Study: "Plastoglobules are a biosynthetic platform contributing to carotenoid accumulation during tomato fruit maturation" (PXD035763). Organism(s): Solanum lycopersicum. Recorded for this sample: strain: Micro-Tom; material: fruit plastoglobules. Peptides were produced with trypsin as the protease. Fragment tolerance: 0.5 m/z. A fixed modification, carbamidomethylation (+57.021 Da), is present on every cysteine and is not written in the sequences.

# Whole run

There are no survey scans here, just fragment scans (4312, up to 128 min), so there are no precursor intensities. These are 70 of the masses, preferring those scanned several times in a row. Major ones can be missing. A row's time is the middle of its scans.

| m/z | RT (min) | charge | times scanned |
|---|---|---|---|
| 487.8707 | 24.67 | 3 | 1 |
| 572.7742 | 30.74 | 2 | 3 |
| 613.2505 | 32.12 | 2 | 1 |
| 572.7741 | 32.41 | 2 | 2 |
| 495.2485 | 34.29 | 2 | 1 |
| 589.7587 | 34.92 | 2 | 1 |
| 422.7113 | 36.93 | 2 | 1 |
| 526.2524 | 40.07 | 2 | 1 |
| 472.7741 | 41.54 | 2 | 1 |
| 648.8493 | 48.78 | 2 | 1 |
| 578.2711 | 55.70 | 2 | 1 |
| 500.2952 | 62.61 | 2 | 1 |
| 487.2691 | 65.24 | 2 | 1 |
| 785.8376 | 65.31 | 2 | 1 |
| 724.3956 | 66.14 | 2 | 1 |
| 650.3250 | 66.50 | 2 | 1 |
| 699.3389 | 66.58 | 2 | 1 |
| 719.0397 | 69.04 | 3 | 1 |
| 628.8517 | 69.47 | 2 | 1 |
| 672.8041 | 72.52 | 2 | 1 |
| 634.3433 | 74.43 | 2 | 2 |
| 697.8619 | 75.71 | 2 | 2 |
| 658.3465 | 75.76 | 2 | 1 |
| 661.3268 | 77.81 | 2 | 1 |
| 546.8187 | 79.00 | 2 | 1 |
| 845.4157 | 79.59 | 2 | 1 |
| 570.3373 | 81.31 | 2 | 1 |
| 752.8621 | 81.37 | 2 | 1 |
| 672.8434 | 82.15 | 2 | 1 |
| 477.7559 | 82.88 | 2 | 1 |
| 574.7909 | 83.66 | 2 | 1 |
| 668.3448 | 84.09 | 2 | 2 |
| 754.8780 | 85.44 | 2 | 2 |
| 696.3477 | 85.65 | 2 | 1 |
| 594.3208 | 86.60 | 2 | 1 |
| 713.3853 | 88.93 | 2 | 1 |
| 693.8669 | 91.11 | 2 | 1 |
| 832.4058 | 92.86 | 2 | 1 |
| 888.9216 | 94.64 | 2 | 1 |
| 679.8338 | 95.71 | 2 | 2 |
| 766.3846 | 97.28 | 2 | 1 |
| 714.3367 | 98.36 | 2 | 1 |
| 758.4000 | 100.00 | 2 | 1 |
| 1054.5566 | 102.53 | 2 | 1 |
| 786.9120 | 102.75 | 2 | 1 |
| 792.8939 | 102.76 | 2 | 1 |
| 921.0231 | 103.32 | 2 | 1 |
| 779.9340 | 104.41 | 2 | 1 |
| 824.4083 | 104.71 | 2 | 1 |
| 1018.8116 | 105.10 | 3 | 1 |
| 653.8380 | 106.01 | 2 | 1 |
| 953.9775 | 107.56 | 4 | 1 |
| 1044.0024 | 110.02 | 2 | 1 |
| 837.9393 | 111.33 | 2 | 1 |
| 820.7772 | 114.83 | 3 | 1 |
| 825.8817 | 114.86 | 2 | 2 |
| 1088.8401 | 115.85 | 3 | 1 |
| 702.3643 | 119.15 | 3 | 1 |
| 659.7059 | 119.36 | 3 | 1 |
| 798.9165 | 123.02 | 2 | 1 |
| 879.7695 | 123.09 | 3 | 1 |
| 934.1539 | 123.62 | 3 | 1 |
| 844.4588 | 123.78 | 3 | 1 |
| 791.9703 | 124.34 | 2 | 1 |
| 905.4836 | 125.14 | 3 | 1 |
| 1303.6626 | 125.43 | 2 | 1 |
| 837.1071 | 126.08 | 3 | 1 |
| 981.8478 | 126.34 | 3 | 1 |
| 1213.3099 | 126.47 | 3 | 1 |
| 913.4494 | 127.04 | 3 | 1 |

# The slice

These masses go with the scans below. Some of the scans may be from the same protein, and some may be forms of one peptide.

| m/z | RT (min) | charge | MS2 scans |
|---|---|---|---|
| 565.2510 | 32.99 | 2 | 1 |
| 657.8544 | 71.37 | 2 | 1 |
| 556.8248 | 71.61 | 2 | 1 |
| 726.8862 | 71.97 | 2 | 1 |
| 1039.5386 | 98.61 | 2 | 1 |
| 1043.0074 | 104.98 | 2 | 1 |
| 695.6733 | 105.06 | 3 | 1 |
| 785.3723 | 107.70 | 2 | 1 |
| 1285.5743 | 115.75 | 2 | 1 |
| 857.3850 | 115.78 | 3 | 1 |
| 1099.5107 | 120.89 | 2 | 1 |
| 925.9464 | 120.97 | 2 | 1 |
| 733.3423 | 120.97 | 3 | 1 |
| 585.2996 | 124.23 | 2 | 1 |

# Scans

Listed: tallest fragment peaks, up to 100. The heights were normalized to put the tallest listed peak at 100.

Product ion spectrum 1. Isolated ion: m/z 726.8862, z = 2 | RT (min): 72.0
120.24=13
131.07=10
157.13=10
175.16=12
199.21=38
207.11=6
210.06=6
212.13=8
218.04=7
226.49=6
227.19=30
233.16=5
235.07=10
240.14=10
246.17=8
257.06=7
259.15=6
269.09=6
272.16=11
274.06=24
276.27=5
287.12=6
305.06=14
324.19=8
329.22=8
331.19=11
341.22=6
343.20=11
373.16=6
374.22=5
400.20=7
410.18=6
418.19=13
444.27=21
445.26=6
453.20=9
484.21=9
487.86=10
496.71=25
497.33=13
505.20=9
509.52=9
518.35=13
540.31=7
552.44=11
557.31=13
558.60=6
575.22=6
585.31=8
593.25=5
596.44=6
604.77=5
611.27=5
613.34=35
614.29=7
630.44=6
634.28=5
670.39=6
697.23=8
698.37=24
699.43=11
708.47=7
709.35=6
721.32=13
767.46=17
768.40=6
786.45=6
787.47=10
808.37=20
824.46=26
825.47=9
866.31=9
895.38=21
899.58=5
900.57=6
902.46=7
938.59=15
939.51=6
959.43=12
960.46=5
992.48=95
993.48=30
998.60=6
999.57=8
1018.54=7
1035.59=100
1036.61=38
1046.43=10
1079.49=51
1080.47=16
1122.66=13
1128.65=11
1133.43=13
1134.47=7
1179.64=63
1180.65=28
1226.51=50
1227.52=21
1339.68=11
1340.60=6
Peak annotations:
- y1-H2O, 157.13
- y1, 175.16
- a2, 246.17
- b2-NH3, 257.06
- y2, 272.16
- b2, 274.06
- b3, 331.19
- y3, 343.20
- b4-H2O, 400.20
- b4, 418.19
- y4, 444.27
- y4 13C, 445.26
- y10++, 518.35
- y5-NH3, 540.31
- y5, 557.31
- b6-H2O, 611.27
- y6, 670.39
- y7, 767.46
- y7 13C, 768.40
- y8, 824.46
- y8 13C, 825.47
- y9, 938.59
- y9 13C, 939.51
- b10-NH3, 992.48
- b10-NH3 13C, 993.48
- y10-NH3, 1018.54
- y10, 1035.59
- y10 13C, 1036.61
- y11, 1122.66
- y12, 1179.64
- y12 13C, 1180.65
- y13, 1339.68
- y13 13C, 1340.60
Putative IDs:
  ICGSPNGPLITAPR (99%)
From: AB hydrolase-1 domain-containing protein (A0A3Q7HZ62)

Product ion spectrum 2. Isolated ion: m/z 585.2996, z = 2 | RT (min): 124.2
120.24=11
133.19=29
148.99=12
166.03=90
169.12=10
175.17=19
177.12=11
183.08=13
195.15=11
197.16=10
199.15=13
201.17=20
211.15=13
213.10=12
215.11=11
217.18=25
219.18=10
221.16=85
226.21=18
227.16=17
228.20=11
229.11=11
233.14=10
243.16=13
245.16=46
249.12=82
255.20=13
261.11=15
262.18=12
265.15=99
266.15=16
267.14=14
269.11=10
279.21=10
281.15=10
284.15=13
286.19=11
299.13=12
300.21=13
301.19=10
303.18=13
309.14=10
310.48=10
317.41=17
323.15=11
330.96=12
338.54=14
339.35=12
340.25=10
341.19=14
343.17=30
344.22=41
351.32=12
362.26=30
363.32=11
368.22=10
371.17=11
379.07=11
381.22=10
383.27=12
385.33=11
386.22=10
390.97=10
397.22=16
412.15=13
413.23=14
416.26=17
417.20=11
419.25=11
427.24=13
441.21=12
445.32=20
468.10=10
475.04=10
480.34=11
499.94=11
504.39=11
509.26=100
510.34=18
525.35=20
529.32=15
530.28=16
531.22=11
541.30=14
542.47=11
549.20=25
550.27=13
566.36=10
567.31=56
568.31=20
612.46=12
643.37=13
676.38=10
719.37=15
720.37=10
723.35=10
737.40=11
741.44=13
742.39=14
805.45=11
Peak annotations:
- y1, 166.03
- a2, 221.16
- b2, 249.12
- y2, 265.15
- b3-H2O, 344.22
- b3, 362.26
- b3 13C, 363.32
- y3, 412.15
- y4, 509.26
- y4 13C, 510.34
- b6-H2O, 643.37
Putative IDs:
  TFLLGEPFVM[Oxidation] (99%)
From: AB hydrolase-1 domain-containing protein (A0A3Q7HZ62)

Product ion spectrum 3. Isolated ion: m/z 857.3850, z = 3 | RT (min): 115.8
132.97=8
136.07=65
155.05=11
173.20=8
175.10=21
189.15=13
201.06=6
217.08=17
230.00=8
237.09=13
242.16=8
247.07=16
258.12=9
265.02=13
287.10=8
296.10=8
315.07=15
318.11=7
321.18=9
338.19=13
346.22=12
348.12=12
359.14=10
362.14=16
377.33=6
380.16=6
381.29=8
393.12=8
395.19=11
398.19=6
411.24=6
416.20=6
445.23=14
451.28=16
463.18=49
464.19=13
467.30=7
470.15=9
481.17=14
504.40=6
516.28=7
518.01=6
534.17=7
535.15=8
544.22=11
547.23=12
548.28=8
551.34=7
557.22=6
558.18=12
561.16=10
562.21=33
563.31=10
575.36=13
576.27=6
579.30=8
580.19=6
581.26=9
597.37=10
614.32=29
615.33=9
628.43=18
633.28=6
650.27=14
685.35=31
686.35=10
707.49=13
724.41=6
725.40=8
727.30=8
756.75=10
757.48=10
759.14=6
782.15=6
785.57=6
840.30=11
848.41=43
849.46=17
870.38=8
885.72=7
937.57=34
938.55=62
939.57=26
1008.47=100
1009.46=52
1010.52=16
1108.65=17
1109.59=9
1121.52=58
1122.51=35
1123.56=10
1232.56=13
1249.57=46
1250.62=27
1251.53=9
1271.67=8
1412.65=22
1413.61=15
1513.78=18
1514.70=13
Peak annotations:
- imm. Y, 136.07
- y1, 175.10
- a2, 189.15
- b2, 217.08
- y2-NH3, 321.18
- y2, 338.19
- b3-H2O, 362.14
- b3, 380.16
- y3, 451.28
- b4-H2O, 463.18
- b4-H2O 13C, 464.19
- b4, 481.17
- b5-H2O, 562.21
- b5-H2O 13C, 563.31
- y4, 614.32
- y4 13C, 615.33
- y5, 685.35
- y5 13C, 686.35
- y11++, 757.48
- y6, 848.41
- y6 13C, 849.46
- y7, 1008.47
- y7 13C, 1009.46
- y8, 1121.52
- y8 13C, 1122.51
- y9-NH3, 1232.56
- y9, 1249.57
- y9 13C, 1250.62
- y10, 1412.65
- y10 13C, 1413.61
- y11, 1513.78
- y11 13C, 1514.70
Putative IDs:
  DTYTVYGPCTYQICYAYLYR (99%)
From: Polygalacturonase (A0A3Q7FTL7)

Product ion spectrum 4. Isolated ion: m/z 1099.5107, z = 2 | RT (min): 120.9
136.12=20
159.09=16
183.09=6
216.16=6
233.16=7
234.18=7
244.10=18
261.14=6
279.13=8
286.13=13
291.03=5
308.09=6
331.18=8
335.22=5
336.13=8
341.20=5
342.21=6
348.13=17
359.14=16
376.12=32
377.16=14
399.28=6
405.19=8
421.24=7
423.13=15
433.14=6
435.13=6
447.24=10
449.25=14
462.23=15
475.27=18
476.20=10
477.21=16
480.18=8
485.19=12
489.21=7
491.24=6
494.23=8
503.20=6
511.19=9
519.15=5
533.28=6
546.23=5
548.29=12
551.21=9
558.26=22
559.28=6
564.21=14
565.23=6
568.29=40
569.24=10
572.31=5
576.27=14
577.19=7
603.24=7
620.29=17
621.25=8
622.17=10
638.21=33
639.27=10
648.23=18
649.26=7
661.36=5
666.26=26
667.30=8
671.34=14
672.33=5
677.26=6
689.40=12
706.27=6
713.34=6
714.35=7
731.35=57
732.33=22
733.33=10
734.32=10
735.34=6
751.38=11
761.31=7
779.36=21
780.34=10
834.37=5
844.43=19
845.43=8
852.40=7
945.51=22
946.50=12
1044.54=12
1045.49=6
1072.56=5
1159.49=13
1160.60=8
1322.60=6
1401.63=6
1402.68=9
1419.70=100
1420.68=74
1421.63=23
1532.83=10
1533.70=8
Peak annotations:
- imm. Y, 136.12
- imm. W, 159.09
- y2-H2O, 216.16
- y2, 234.18
- b3, 308.09
- y3-NH3, 331.18
- y3, 348.13
- b4-H2O, 405.19
- b4, 423.13
- b5-H2O, 462.23
- b5, 480.18
- y4-NH3, 494.23
- y4, 511.19
- y5-NH3, 551.21
- y5, 568.29
- y5 13C, 569.24
- a6, 638.21
- b6-H2O, 648.23
- b6, 666.26
- b6 13C, 667.30
- y6-H2O, 713.34
- y6-NH3, 714.35
- y6, 731.35
- y6 13C, 732.33
- a7, 751.38
- b7-H2O, 761.31
- b7, 779.36
- b7 13C, 780.34
- y7, 844.43
- y7 13C, 845.43
- y8, 945.51
- y8 13C, 946.50
- y9, 1044.54
- y9 13C, 1045.49
- y10, 1159.49
- y10 13C, 1160.60
- y11, 1322.60
- y12-H2O, 1401.63
- y12-NH3, 1402.68
- y12, 1419.70
- y12 13C, 1420.68
- y13, 1532.83
- y13 13C, 1533.70
Putative IDs:
  SGYDGWIPYDVTIYGYNSK (99%)
From: Polygalacturonase (A0A3Q7FTL7)

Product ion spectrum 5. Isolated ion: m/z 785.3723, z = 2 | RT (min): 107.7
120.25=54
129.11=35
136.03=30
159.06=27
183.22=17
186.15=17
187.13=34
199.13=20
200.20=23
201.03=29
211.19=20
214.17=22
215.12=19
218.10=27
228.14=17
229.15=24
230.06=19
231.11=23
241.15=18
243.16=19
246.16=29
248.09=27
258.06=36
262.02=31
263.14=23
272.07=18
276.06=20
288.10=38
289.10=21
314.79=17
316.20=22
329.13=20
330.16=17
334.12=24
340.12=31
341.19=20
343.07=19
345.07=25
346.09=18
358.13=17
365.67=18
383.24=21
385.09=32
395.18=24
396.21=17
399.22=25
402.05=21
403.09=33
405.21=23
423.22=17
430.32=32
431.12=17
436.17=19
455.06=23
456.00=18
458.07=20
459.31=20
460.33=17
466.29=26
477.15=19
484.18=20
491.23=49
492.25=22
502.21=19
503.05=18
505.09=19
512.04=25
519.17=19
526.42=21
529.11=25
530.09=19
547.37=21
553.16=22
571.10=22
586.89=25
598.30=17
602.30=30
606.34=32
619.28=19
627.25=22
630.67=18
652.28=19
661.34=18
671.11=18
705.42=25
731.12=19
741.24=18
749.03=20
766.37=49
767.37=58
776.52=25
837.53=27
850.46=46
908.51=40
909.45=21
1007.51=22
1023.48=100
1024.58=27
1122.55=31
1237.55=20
Peak annotations:
- imm. F, 120.25
- y1-H2O, 129.11
- a2, 159.06
- b2, 187.13
- y2, 218.10
- b3-H2O, 316.20
- b3, 334.12
- y4, 491.23
- y4 13C, 492.25
- a5, 519.17
- b5, 547.37
- y5-NH3, 602.30
- y5, 619.28
- y6, 766.37
- parent-H2O++, 776.52
- y7, 837.53
- y8, 908.51
- y8 13C, 909.45
- y9, 1023.48
- y9 13C, 1024.58
- y10, 1122.55
Putative IDs:
  EGFNVDAAFQCIAK (99%)
From: Ras-related protein Rab7 (LOC101261599, A0A3Q7FVM4)

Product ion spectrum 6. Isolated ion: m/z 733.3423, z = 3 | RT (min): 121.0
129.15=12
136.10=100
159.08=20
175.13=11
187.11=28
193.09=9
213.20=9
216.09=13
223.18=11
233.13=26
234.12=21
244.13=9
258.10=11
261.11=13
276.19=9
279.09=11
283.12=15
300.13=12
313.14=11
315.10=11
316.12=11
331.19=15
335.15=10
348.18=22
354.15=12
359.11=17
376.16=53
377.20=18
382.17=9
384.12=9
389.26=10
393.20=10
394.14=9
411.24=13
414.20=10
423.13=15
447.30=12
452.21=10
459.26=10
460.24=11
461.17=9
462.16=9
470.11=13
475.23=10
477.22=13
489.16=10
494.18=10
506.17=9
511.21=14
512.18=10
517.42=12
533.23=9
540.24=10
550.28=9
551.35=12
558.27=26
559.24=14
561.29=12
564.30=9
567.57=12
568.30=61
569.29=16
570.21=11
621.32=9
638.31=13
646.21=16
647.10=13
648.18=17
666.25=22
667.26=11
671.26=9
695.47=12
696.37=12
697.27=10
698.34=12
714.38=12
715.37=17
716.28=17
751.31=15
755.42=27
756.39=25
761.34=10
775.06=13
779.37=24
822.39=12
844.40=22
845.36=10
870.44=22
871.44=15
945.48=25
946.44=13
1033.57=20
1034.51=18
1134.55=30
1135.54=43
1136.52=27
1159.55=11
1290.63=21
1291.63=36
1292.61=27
Same neutral mass as scan 4, at another charge and at about the same time. Recurring here: that scan's b7, y2, y3, y4, y5, y7, y8 and y10.
Peak annotations:
- imm. Y, 136.10
- imm. W, 159.08
- y2-H2O, 216.09
- y2, 234.12
- y3-NH3, 331.19
- y3, 348.18
- b4, 423.13
- a5, 452.21
- b5-H2O, 462.16
- y4-NH3, 494.18
- y4, 511.21
- y5-H2O, 550.28
- y5, 568.30
- y5 13C, 569.29
- b6, 666.25
- b6 13C, 667.26
- a7, 751.31
- b7-H2O, 761.34
- b7, 779.37
- y7, 844.40
- y7 13C, 845.36
- y8, 945.48
- y8 13C, 946.44
- y10, 1159.55
Putative IDs:
  SGYDGWIPYDVTIYGYNSK (99%)
From: Polygalacturonase (A0A3Q7FTL7)

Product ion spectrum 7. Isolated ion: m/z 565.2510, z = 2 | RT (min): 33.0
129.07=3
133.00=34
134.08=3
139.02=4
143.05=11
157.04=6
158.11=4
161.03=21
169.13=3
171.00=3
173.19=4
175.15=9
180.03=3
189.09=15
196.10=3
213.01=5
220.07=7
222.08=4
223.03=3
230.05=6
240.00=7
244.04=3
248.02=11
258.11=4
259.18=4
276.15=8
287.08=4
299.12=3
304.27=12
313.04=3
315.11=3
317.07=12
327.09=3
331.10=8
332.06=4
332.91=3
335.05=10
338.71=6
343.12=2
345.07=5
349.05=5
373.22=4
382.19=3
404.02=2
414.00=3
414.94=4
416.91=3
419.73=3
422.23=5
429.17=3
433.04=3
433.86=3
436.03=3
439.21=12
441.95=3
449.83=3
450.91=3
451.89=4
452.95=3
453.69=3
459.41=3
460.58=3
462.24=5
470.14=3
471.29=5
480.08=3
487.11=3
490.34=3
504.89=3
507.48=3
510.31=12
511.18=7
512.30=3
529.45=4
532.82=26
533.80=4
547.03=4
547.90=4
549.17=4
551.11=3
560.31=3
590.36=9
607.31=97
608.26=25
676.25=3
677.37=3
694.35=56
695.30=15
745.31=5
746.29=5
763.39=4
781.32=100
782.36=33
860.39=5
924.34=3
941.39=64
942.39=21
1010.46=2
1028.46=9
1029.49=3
Peak annotations:
- a2, 161.03
- b2-H2O, 171.00
- y1, 175.15
- b2, 189.09
- y2-H2O, 258.11
- y2, 276.15
- y5++, 304.27
- b3-H2O, 331.10
- b3, 349.05
- y3-NH3, 422.23
- y3, 439.21
- y4, 510.31
- y5-NH3, 590.36
- y5, 607.31
- y5 13C, 608.26
- y6, 694.35
- y6 13C, 695.30
- y7-H2O, 763.39
- y7, 781.32
- y7 13C, 782.36
- y8-NH3, 924.34
- y8, 941.39
- y8 13C, 942.39
- y9-H2O, 1010.46
- y9, 1028.46
- y9 13C, 1029.49
Putative IDs:
  TSCSSPAYTR (99%)
From: Polygalacturonase (A0A3Q7FTL7)

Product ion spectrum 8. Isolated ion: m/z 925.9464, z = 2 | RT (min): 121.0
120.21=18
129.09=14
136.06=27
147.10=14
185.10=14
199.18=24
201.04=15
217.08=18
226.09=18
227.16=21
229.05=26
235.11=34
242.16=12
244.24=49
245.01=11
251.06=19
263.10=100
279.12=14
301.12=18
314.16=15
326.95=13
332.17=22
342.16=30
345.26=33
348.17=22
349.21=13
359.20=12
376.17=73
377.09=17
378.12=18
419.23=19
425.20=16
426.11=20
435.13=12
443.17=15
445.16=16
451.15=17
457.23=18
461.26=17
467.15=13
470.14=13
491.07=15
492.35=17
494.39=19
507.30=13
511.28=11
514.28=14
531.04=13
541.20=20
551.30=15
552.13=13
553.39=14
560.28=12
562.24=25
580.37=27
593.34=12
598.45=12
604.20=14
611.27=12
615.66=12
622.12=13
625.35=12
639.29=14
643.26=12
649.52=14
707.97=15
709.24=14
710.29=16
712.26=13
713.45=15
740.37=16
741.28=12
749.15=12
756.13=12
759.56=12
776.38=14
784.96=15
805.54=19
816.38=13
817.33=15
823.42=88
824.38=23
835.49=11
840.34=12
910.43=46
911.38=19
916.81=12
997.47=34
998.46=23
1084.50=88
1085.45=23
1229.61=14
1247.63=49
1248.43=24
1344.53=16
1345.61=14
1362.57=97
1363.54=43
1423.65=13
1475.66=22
Peak annotations:
- y1-H2O, 129.09
- imm. Y, 136.06
- y1, 147.10
- y2-NH3, 227.16
- a2, 235.11
- y2, 244.24
- b2, 263.10
- y3, 345.26
- a3, 348.17
- b3, 376.17
- b3 13C, 377.09
- a4, 461.26
- y4, 492.35
- b5, 604.20
- y5, 639.29
- y7, 823.42
- y7 13C, 824.38
- y8, 910.43
- y8 13C, 911.38
- parent-H2O++, 916.81
- y9, 997.47
- y9 13C, 998.46
- y10, 1084.50
- y10 13C, 1085.45
- y11-H2O, 1229.61
- y11, 1247.63
- y11 13C, 1248.43
- y12, 1362.57
- y12 13C, 1363.54
- y13, 1475.66
Putative IDs:
  FDIIDYSSSPSFFTPK (99%)
From: BAG domain-containing protein (A0A3Q7FL82)

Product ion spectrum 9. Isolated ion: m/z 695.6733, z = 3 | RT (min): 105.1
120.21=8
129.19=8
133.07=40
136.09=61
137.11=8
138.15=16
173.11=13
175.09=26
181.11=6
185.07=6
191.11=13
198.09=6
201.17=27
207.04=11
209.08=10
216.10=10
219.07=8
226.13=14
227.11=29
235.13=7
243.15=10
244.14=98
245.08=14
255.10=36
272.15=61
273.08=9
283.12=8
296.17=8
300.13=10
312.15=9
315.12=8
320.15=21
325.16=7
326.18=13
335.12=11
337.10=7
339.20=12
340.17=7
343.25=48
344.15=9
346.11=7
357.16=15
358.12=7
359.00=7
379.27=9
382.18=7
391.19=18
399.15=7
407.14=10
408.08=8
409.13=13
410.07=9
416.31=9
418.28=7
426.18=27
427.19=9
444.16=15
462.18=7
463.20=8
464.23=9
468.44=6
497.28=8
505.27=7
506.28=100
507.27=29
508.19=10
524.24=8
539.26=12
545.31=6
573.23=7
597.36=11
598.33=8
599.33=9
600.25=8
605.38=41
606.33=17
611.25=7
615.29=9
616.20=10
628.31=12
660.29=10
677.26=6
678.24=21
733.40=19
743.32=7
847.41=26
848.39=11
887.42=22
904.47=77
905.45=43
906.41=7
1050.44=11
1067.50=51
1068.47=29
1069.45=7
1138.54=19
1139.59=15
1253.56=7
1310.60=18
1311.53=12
Peak annotations:
- imm. F, 120.21
- imm. Y, 136.09
- y1, 175.09
- a2, 216.10
- b2-H2O, 226.13
- b2-NH3, 227.11
- b2, 244.14
- y2-NH3, 255.10
- y2, 272.15
- y3-H2O, 325.16
- y3-NH3, 326.18
- b3-H2O, 339.20
- y3, 343.25
- b3, 357.16
- b4-H2O, 426.18
- b4, 444.16
- y4, 506.28
- y4 13C, 507.27
- b5-H2O, 539.26
- y5, 605.38
- y5 13C, 606.33
- b6, 628.31
- y6, 733.40
- y7, 847.41
- y7 13C, 848.39
- y8-NH3, 887.42
- y8, 904.47
- y8 13C, 905.45
- y9, 1067.50
- y9 13C, 1068.47
- y10, 1138.54
- y10 13C, 1139.59
- y11, 1253.56
- y12, 1310.60
- y12 13C, 1311.53
Putative IDs:
  DQISLAFGDAYGNQVYAPR (99%)
From: Polygalacturonase (A0A3Q7FTL7)

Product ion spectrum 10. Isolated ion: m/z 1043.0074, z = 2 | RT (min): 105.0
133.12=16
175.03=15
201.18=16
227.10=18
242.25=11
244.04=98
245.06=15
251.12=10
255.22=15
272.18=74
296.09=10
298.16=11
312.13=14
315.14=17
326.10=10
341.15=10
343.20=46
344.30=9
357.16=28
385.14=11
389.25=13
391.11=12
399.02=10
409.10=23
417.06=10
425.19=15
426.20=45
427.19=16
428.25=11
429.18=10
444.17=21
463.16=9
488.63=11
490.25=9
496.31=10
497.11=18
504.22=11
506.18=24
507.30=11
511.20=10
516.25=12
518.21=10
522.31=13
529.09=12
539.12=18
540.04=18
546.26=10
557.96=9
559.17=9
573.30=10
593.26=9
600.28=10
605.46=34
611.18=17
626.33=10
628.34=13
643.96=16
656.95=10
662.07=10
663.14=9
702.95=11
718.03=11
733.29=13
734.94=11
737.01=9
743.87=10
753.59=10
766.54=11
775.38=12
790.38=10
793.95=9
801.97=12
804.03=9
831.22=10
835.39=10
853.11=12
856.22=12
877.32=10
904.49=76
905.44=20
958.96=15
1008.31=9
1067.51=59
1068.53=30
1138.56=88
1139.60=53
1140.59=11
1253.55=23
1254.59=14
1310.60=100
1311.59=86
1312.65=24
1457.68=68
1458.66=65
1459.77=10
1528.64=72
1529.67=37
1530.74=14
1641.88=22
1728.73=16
The same neutral mass as scan 9, at another charge and at about the same time. The peaks in common include that scan's y4, y5, y6, y8, y9, y10, y11 and y12.
Peak annotations:
- y1, 175.03
- b2-NH3, 227.10
- b2, 244.04
- y2, 272.18
- y3, 343.20
- b3, 357.16
- b4-H2O, 426.20
- b4, 444.17
- y4, 506.18
- a6, 600.28
- y5, 605.46
- b6, 628.34
- y6, 733.29
- b7, 775.38
- y8, 904.49
- y8 13C, 905.44
- y9, 1067.51
- y9 13C, 1068.53
- y10, 1138.56
- y10 13C, 1139.60
- y11, 1253.55
- y11 13C, 1254.59
- y12, 1310.60
- y12 13C, 1311.59
- y13, 1457.68
- y13 13C, 1458.66
- y14, 1528.64
- y14 13C, 1529.67
- y15, 1641.88
- y16, 1728.73
Putative IDs:
  DQISLAFGDAYGNQVYAPR (99%)
From: Polygalacturonase (A0A3Q7FTL7)

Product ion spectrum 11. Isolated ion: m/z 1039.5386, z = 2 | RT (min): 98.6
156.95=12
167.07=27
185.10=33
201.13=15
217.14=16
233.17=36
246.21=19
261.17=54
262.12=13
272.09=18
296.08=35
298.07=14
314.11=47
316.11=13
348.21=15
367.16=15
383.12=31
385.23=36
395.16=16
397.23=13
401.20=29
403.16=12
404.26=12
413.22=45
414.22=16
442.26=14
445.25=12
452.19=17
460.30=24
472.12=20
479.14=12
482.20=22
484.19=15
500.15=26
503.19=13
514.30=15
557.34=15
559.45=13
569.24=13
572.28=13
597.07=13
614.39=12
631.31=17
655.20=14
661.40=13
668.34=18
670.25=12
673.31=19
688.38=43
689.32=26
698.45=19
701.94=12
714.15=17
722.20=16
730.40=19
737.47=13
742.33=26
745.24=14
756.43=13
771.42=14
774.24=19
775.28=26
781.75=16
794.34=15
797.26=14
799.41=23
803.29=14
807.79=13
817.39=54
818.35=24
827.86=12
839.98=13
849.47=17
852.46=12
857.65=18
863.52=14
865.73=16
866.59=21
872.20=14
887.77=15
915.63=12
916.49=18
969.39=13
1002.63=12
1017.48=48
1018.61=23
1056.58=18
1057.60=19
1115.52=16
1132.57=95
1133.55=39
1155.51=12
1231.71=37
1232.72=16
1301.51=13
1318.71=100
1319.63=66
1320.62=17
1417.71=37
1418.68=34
Peak annotations:
- a2, 233.17
- y2, 246.21
- b2, 261.17
- b3, 348.21
- y4-H2O, 442.26
- b4, 445.25
- y4, 460.30
- b5-H2O, 514.30
- y5-NH3, 557.34
- y6, 631.31
- b6, 661.40
- y7, 688.38
- y7 13C, 689.32
- b7-H2O, 742.33
- y8-H2O, 799.41
- y8, 817.39
- y8 13C, 818.35
- y9, 916.49
- y10, 1017.48
- y10 13C, 1018.61
- y11-NH3, 1115.52
- y11, 1132.57
- y11 13C, 1133.55
- y12, 1231.71
- y12 13C, 1232.72
- y13, 1318.71
- y13 13C, 1319.63
- y14, 1417.71
- y14 13C, 1418.68
Putative IDs:
  FLSPSEVSVDTVEGGNTIVK (99%)
From: Dihydrolipoyl dehydrogenase (LOC544237, Q8GT30)

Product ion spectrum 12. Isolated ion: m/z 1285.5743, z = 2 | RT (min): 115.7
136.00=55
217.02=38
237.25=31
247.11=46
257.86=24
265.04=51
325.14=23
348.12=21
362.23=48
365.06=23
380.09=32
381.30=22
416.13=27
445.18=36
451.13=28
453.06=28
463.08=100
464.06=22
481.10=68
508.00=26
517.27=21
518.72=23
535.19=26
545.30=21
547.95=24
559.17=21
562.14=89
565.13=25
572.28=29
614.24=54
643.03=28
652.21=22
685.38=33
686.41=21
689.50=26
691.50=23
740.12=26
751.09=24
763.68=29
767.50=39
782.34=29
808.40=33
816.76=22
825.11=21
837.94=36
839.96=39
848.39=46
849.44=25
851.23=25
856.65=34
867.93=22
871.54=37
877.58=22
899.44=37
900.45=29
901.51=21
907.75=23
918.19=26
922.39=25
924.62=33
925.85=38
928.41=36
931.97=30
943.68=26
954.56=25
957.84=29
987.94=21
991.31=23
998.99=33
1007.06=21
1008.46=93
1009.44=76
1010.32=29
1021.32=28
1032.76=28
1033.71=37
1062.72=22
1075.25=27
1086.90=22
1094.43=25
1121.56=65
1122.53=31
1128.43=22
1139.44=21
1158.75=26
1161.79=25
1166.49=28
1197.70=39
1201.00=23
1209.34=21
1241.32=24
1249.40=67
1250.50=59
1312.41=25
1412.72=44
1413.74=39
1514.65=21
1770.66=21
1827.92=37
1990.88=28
The same neutral mass as scan 3, in a different charge state and at about the same time. Recurring here: that scan's y3, y4, y5, y6, y7, y8, y9 and y10.
Peak annotations:
- imm. Y, 136.00
- b2, 217.02
- b3-H2O, 362.23
- b3, 380.09
- y3, 451.13
- a4, 453.06
- b4-H2O, 463.08
- b4-H2O 13C, 464.06
- b4, 481.10
- b5-H2O, 562.14
- y4, 614.24
- y5, 685.38
- b7-H2O, 782.34
- y6, 848.39
- y6 13C, 849.44
- y7-NH3, 991.31
- y7, 1008.46
- y7 13C, 1009.44
- y8, 1121.56
- y8 13C, 1122.53
- y9, 1249.40
- y9 13C, 1250.50
- y10, 1412.72
- y10 13C, 1413.74
- y13, 1770.66
- y14, 1827.92
- y15, 1990.88
Putative IDs:
  DTYTVYGPCTYQICYAYLYR (99%)
From: Polygalacturonase (A0A3Q7FTL7)

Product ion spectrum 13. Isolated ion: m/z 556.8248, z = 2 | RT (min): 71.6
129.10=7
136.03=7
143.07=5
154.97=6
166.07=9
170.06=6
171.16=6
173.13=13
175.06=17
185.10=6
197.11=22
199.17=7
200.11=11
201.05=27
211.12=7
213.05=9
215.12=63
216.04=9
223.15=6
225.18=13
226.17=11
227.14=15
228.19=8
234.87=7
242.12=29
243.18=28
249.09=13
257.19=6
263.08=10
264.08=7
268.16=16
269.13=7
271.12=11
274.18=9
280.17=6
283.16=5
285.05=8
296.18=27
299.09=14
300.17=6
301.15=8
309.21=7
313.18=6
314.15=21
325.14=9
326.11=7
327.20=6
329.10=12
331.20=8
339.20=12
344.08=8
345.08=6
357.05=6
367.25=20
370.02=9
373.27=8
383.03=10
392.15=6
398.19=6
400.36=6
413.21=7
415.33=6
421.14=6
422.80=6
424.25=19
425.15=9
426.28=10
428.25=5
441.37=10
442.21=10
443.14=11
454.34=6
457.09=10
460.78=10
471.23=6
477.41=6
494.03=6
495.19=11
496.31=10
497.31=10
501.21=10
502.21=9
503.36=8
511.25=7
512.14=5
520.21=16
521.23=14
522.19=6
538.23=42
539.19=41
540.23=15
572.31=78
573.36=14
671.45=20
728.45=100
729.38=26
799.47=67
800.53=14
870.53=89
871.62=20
Peak annotations:
- y1, 175.06
- a2, 215.12
- b2-H2O, 225.18
- b2, 243.18
- y2-NH3, 257.19
- y2, 274.18
- b3-H2O, 296.18
- b3, 314.15
- b4-H2O, 367.25
- y3, 373.27
- b5-H2O, 424.25
- y4, 501.21
- y5, 572.31
- y5 13C, 573.36
- y6, 671.45
- y7, 728.45
- y7 13C, 729.38
- y8, 799.47
- y8 13C, 800.53
- y9, 870.53
- y9 13C, 871.62
Putative IDs:
  ELAAGVAQVVR (99%)
From: BAG domain-containing protein (A0A3Q7FL82)

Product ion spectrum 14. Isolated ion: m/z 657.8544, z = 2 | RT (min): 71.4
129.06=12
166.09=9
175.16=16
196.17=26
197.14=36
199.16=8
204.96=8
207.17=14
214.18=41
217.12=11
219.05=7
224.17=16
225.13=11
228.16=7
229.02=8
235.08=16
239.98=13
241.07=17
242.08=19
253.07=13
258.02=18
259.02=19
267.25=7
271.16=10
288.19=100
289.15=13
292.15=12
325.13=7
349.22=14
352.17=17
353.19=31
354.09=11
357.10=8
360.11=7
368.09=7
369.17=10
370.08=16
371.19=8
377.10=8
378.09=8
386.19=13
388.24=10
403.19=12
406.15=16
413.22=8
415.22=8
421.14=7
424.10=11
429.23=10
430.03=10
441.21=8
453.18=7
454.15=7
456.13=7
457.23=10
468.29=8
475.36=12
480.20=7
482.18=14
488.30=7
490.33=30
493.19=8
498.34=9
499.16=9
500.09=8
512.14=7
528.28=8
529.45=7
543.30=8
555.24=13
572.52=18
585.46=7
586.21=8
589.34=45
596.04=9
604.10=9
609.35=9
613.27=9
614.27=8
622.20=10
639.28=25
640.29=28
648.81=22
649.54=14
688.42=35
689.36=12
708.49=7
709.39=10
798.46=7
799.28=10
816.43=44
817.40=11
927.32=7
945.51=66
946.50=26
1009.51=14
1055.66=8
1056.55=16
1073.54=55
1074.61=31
Peak annotations:
- y1, 175.16
- a2, 214.18
- b2-H2O, 224.17
- b2, 242.08
- y2-NH3, 271.16
- y2, 288.19
- b3-H2O, 352.17
- b3-NH3, 353.19
- b3, 370.08
- y3-NH3, 386.19
- y3, 403.19
- b4-NH3, 482.18
- y4, 490.33
- b4, 499.16
- y9-H2O++, 528.28
- y5, 589.34
- b5-H2O, 609.35
- parent-H2O++, 648.81
- y6, 688.42
- y6 13C, 689.36
- b6-H2O, 708.49
- b6-NH3, 709.39
- y7-H2O, 798.46
- y7, 816.43
- y7 13C, 817.40
- y8, 945.51
- y8 13C, 946.50
- b9-H2O, 1009.51
- y9-H2O, 1055.66
- y9-NH3, 1056.55
- y9, 1073.54
- y9 13C, 1074.61
Putative IDs:
  QLQEQVVSDLR (99%)
From: Methyltransferase (LOC101257558, A0A3Q7G4V3)

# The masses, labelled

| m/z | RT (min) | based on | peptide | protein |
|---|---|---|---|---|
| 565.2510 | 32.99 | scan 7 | TSCSSPAYTR | Polygalacturonase (A0A3Q7FTL7) |
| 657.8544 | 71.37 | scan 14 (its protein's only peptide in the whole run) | QLQEQVVSDLR | Methyltransferase (A0A3Q7G4V3) (rests on one peptide) |
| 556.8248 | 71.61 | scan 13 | ELAAGVAQVVR | BAG domain-containing protein (A0A3Q7FL82) |
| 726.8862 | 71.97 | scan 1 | ICGSPNGPLITAPR | AB hydrolase-1 domain-containing protein (A0A3Q7HZ62) |
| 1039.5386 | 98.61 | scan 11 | FLSPSEVSVDTVEGGNTIVK | Dihydrolipoyl dehydrogenase (Q8GT30) |
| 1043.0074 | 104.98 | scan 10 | DQISLAFGDAYGNQVYAPR | Polygalacturonase (A0A3Q7FTL7) |
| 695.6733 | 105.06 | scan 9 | DQISLAFGDAYGNQVYAPR | Polygalacturonase (A0A3Q7FTL7) |
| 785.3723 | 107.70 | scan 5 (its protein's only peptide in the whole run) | EGFNVDAAFQCIAK | Ras-related protein Rab7 (A0A3Q7FVM4) (rests on one peptide) |
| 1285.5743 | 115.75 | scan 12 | DTYTVYGPCTYQICYAYLYR | Polygalacturonase (A0A3Q7FTL7) |
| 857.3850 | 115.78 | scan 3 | DTYTVYGPCTYQICYAYLYR | Polygalacturonase (A0A3Q7FTL7) |
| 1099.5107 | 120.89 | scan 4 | SGYDGWIPYDVTIYGYNSK | Polygalacturonase (A0A3Q7FTL7) |
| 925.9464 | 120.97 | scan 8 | FDIIDYSSSPSFFTPK | BAG domain-containing protein (A0A3Q7FL82) |
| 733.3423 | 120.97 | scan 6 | SGYDGWIPYDVTIYGYNSK | Polygalacturonase (A0A3Q7FTL7) |
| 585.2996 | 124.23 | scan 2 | TFLLGEPFVM[Oxidation] | AB hydrolase-1 domain-containing protein (A0A3Q7HZ62) |

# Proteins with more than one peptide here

- Scans 1 and 2: 2 peptides of AB hydrolase-1 domain-containing protein (A0A3Q7HZ62). These scans cover residues 24-37 and 330-339 of its 339 residues.
- Scans 3, 4, 6, 7, 9, 10 and 12: 4 peptides of Polygalacturonase (A0A3Q7FTL7). These scans cover residues 65-93 and 108-146 of its 540 residues.
- Scans 8 and 13: 2 peptides of BAG domain-containing protein (A0A3Q7FL82). These scans cover residues 7-22 and 370-380 of its 395 residues.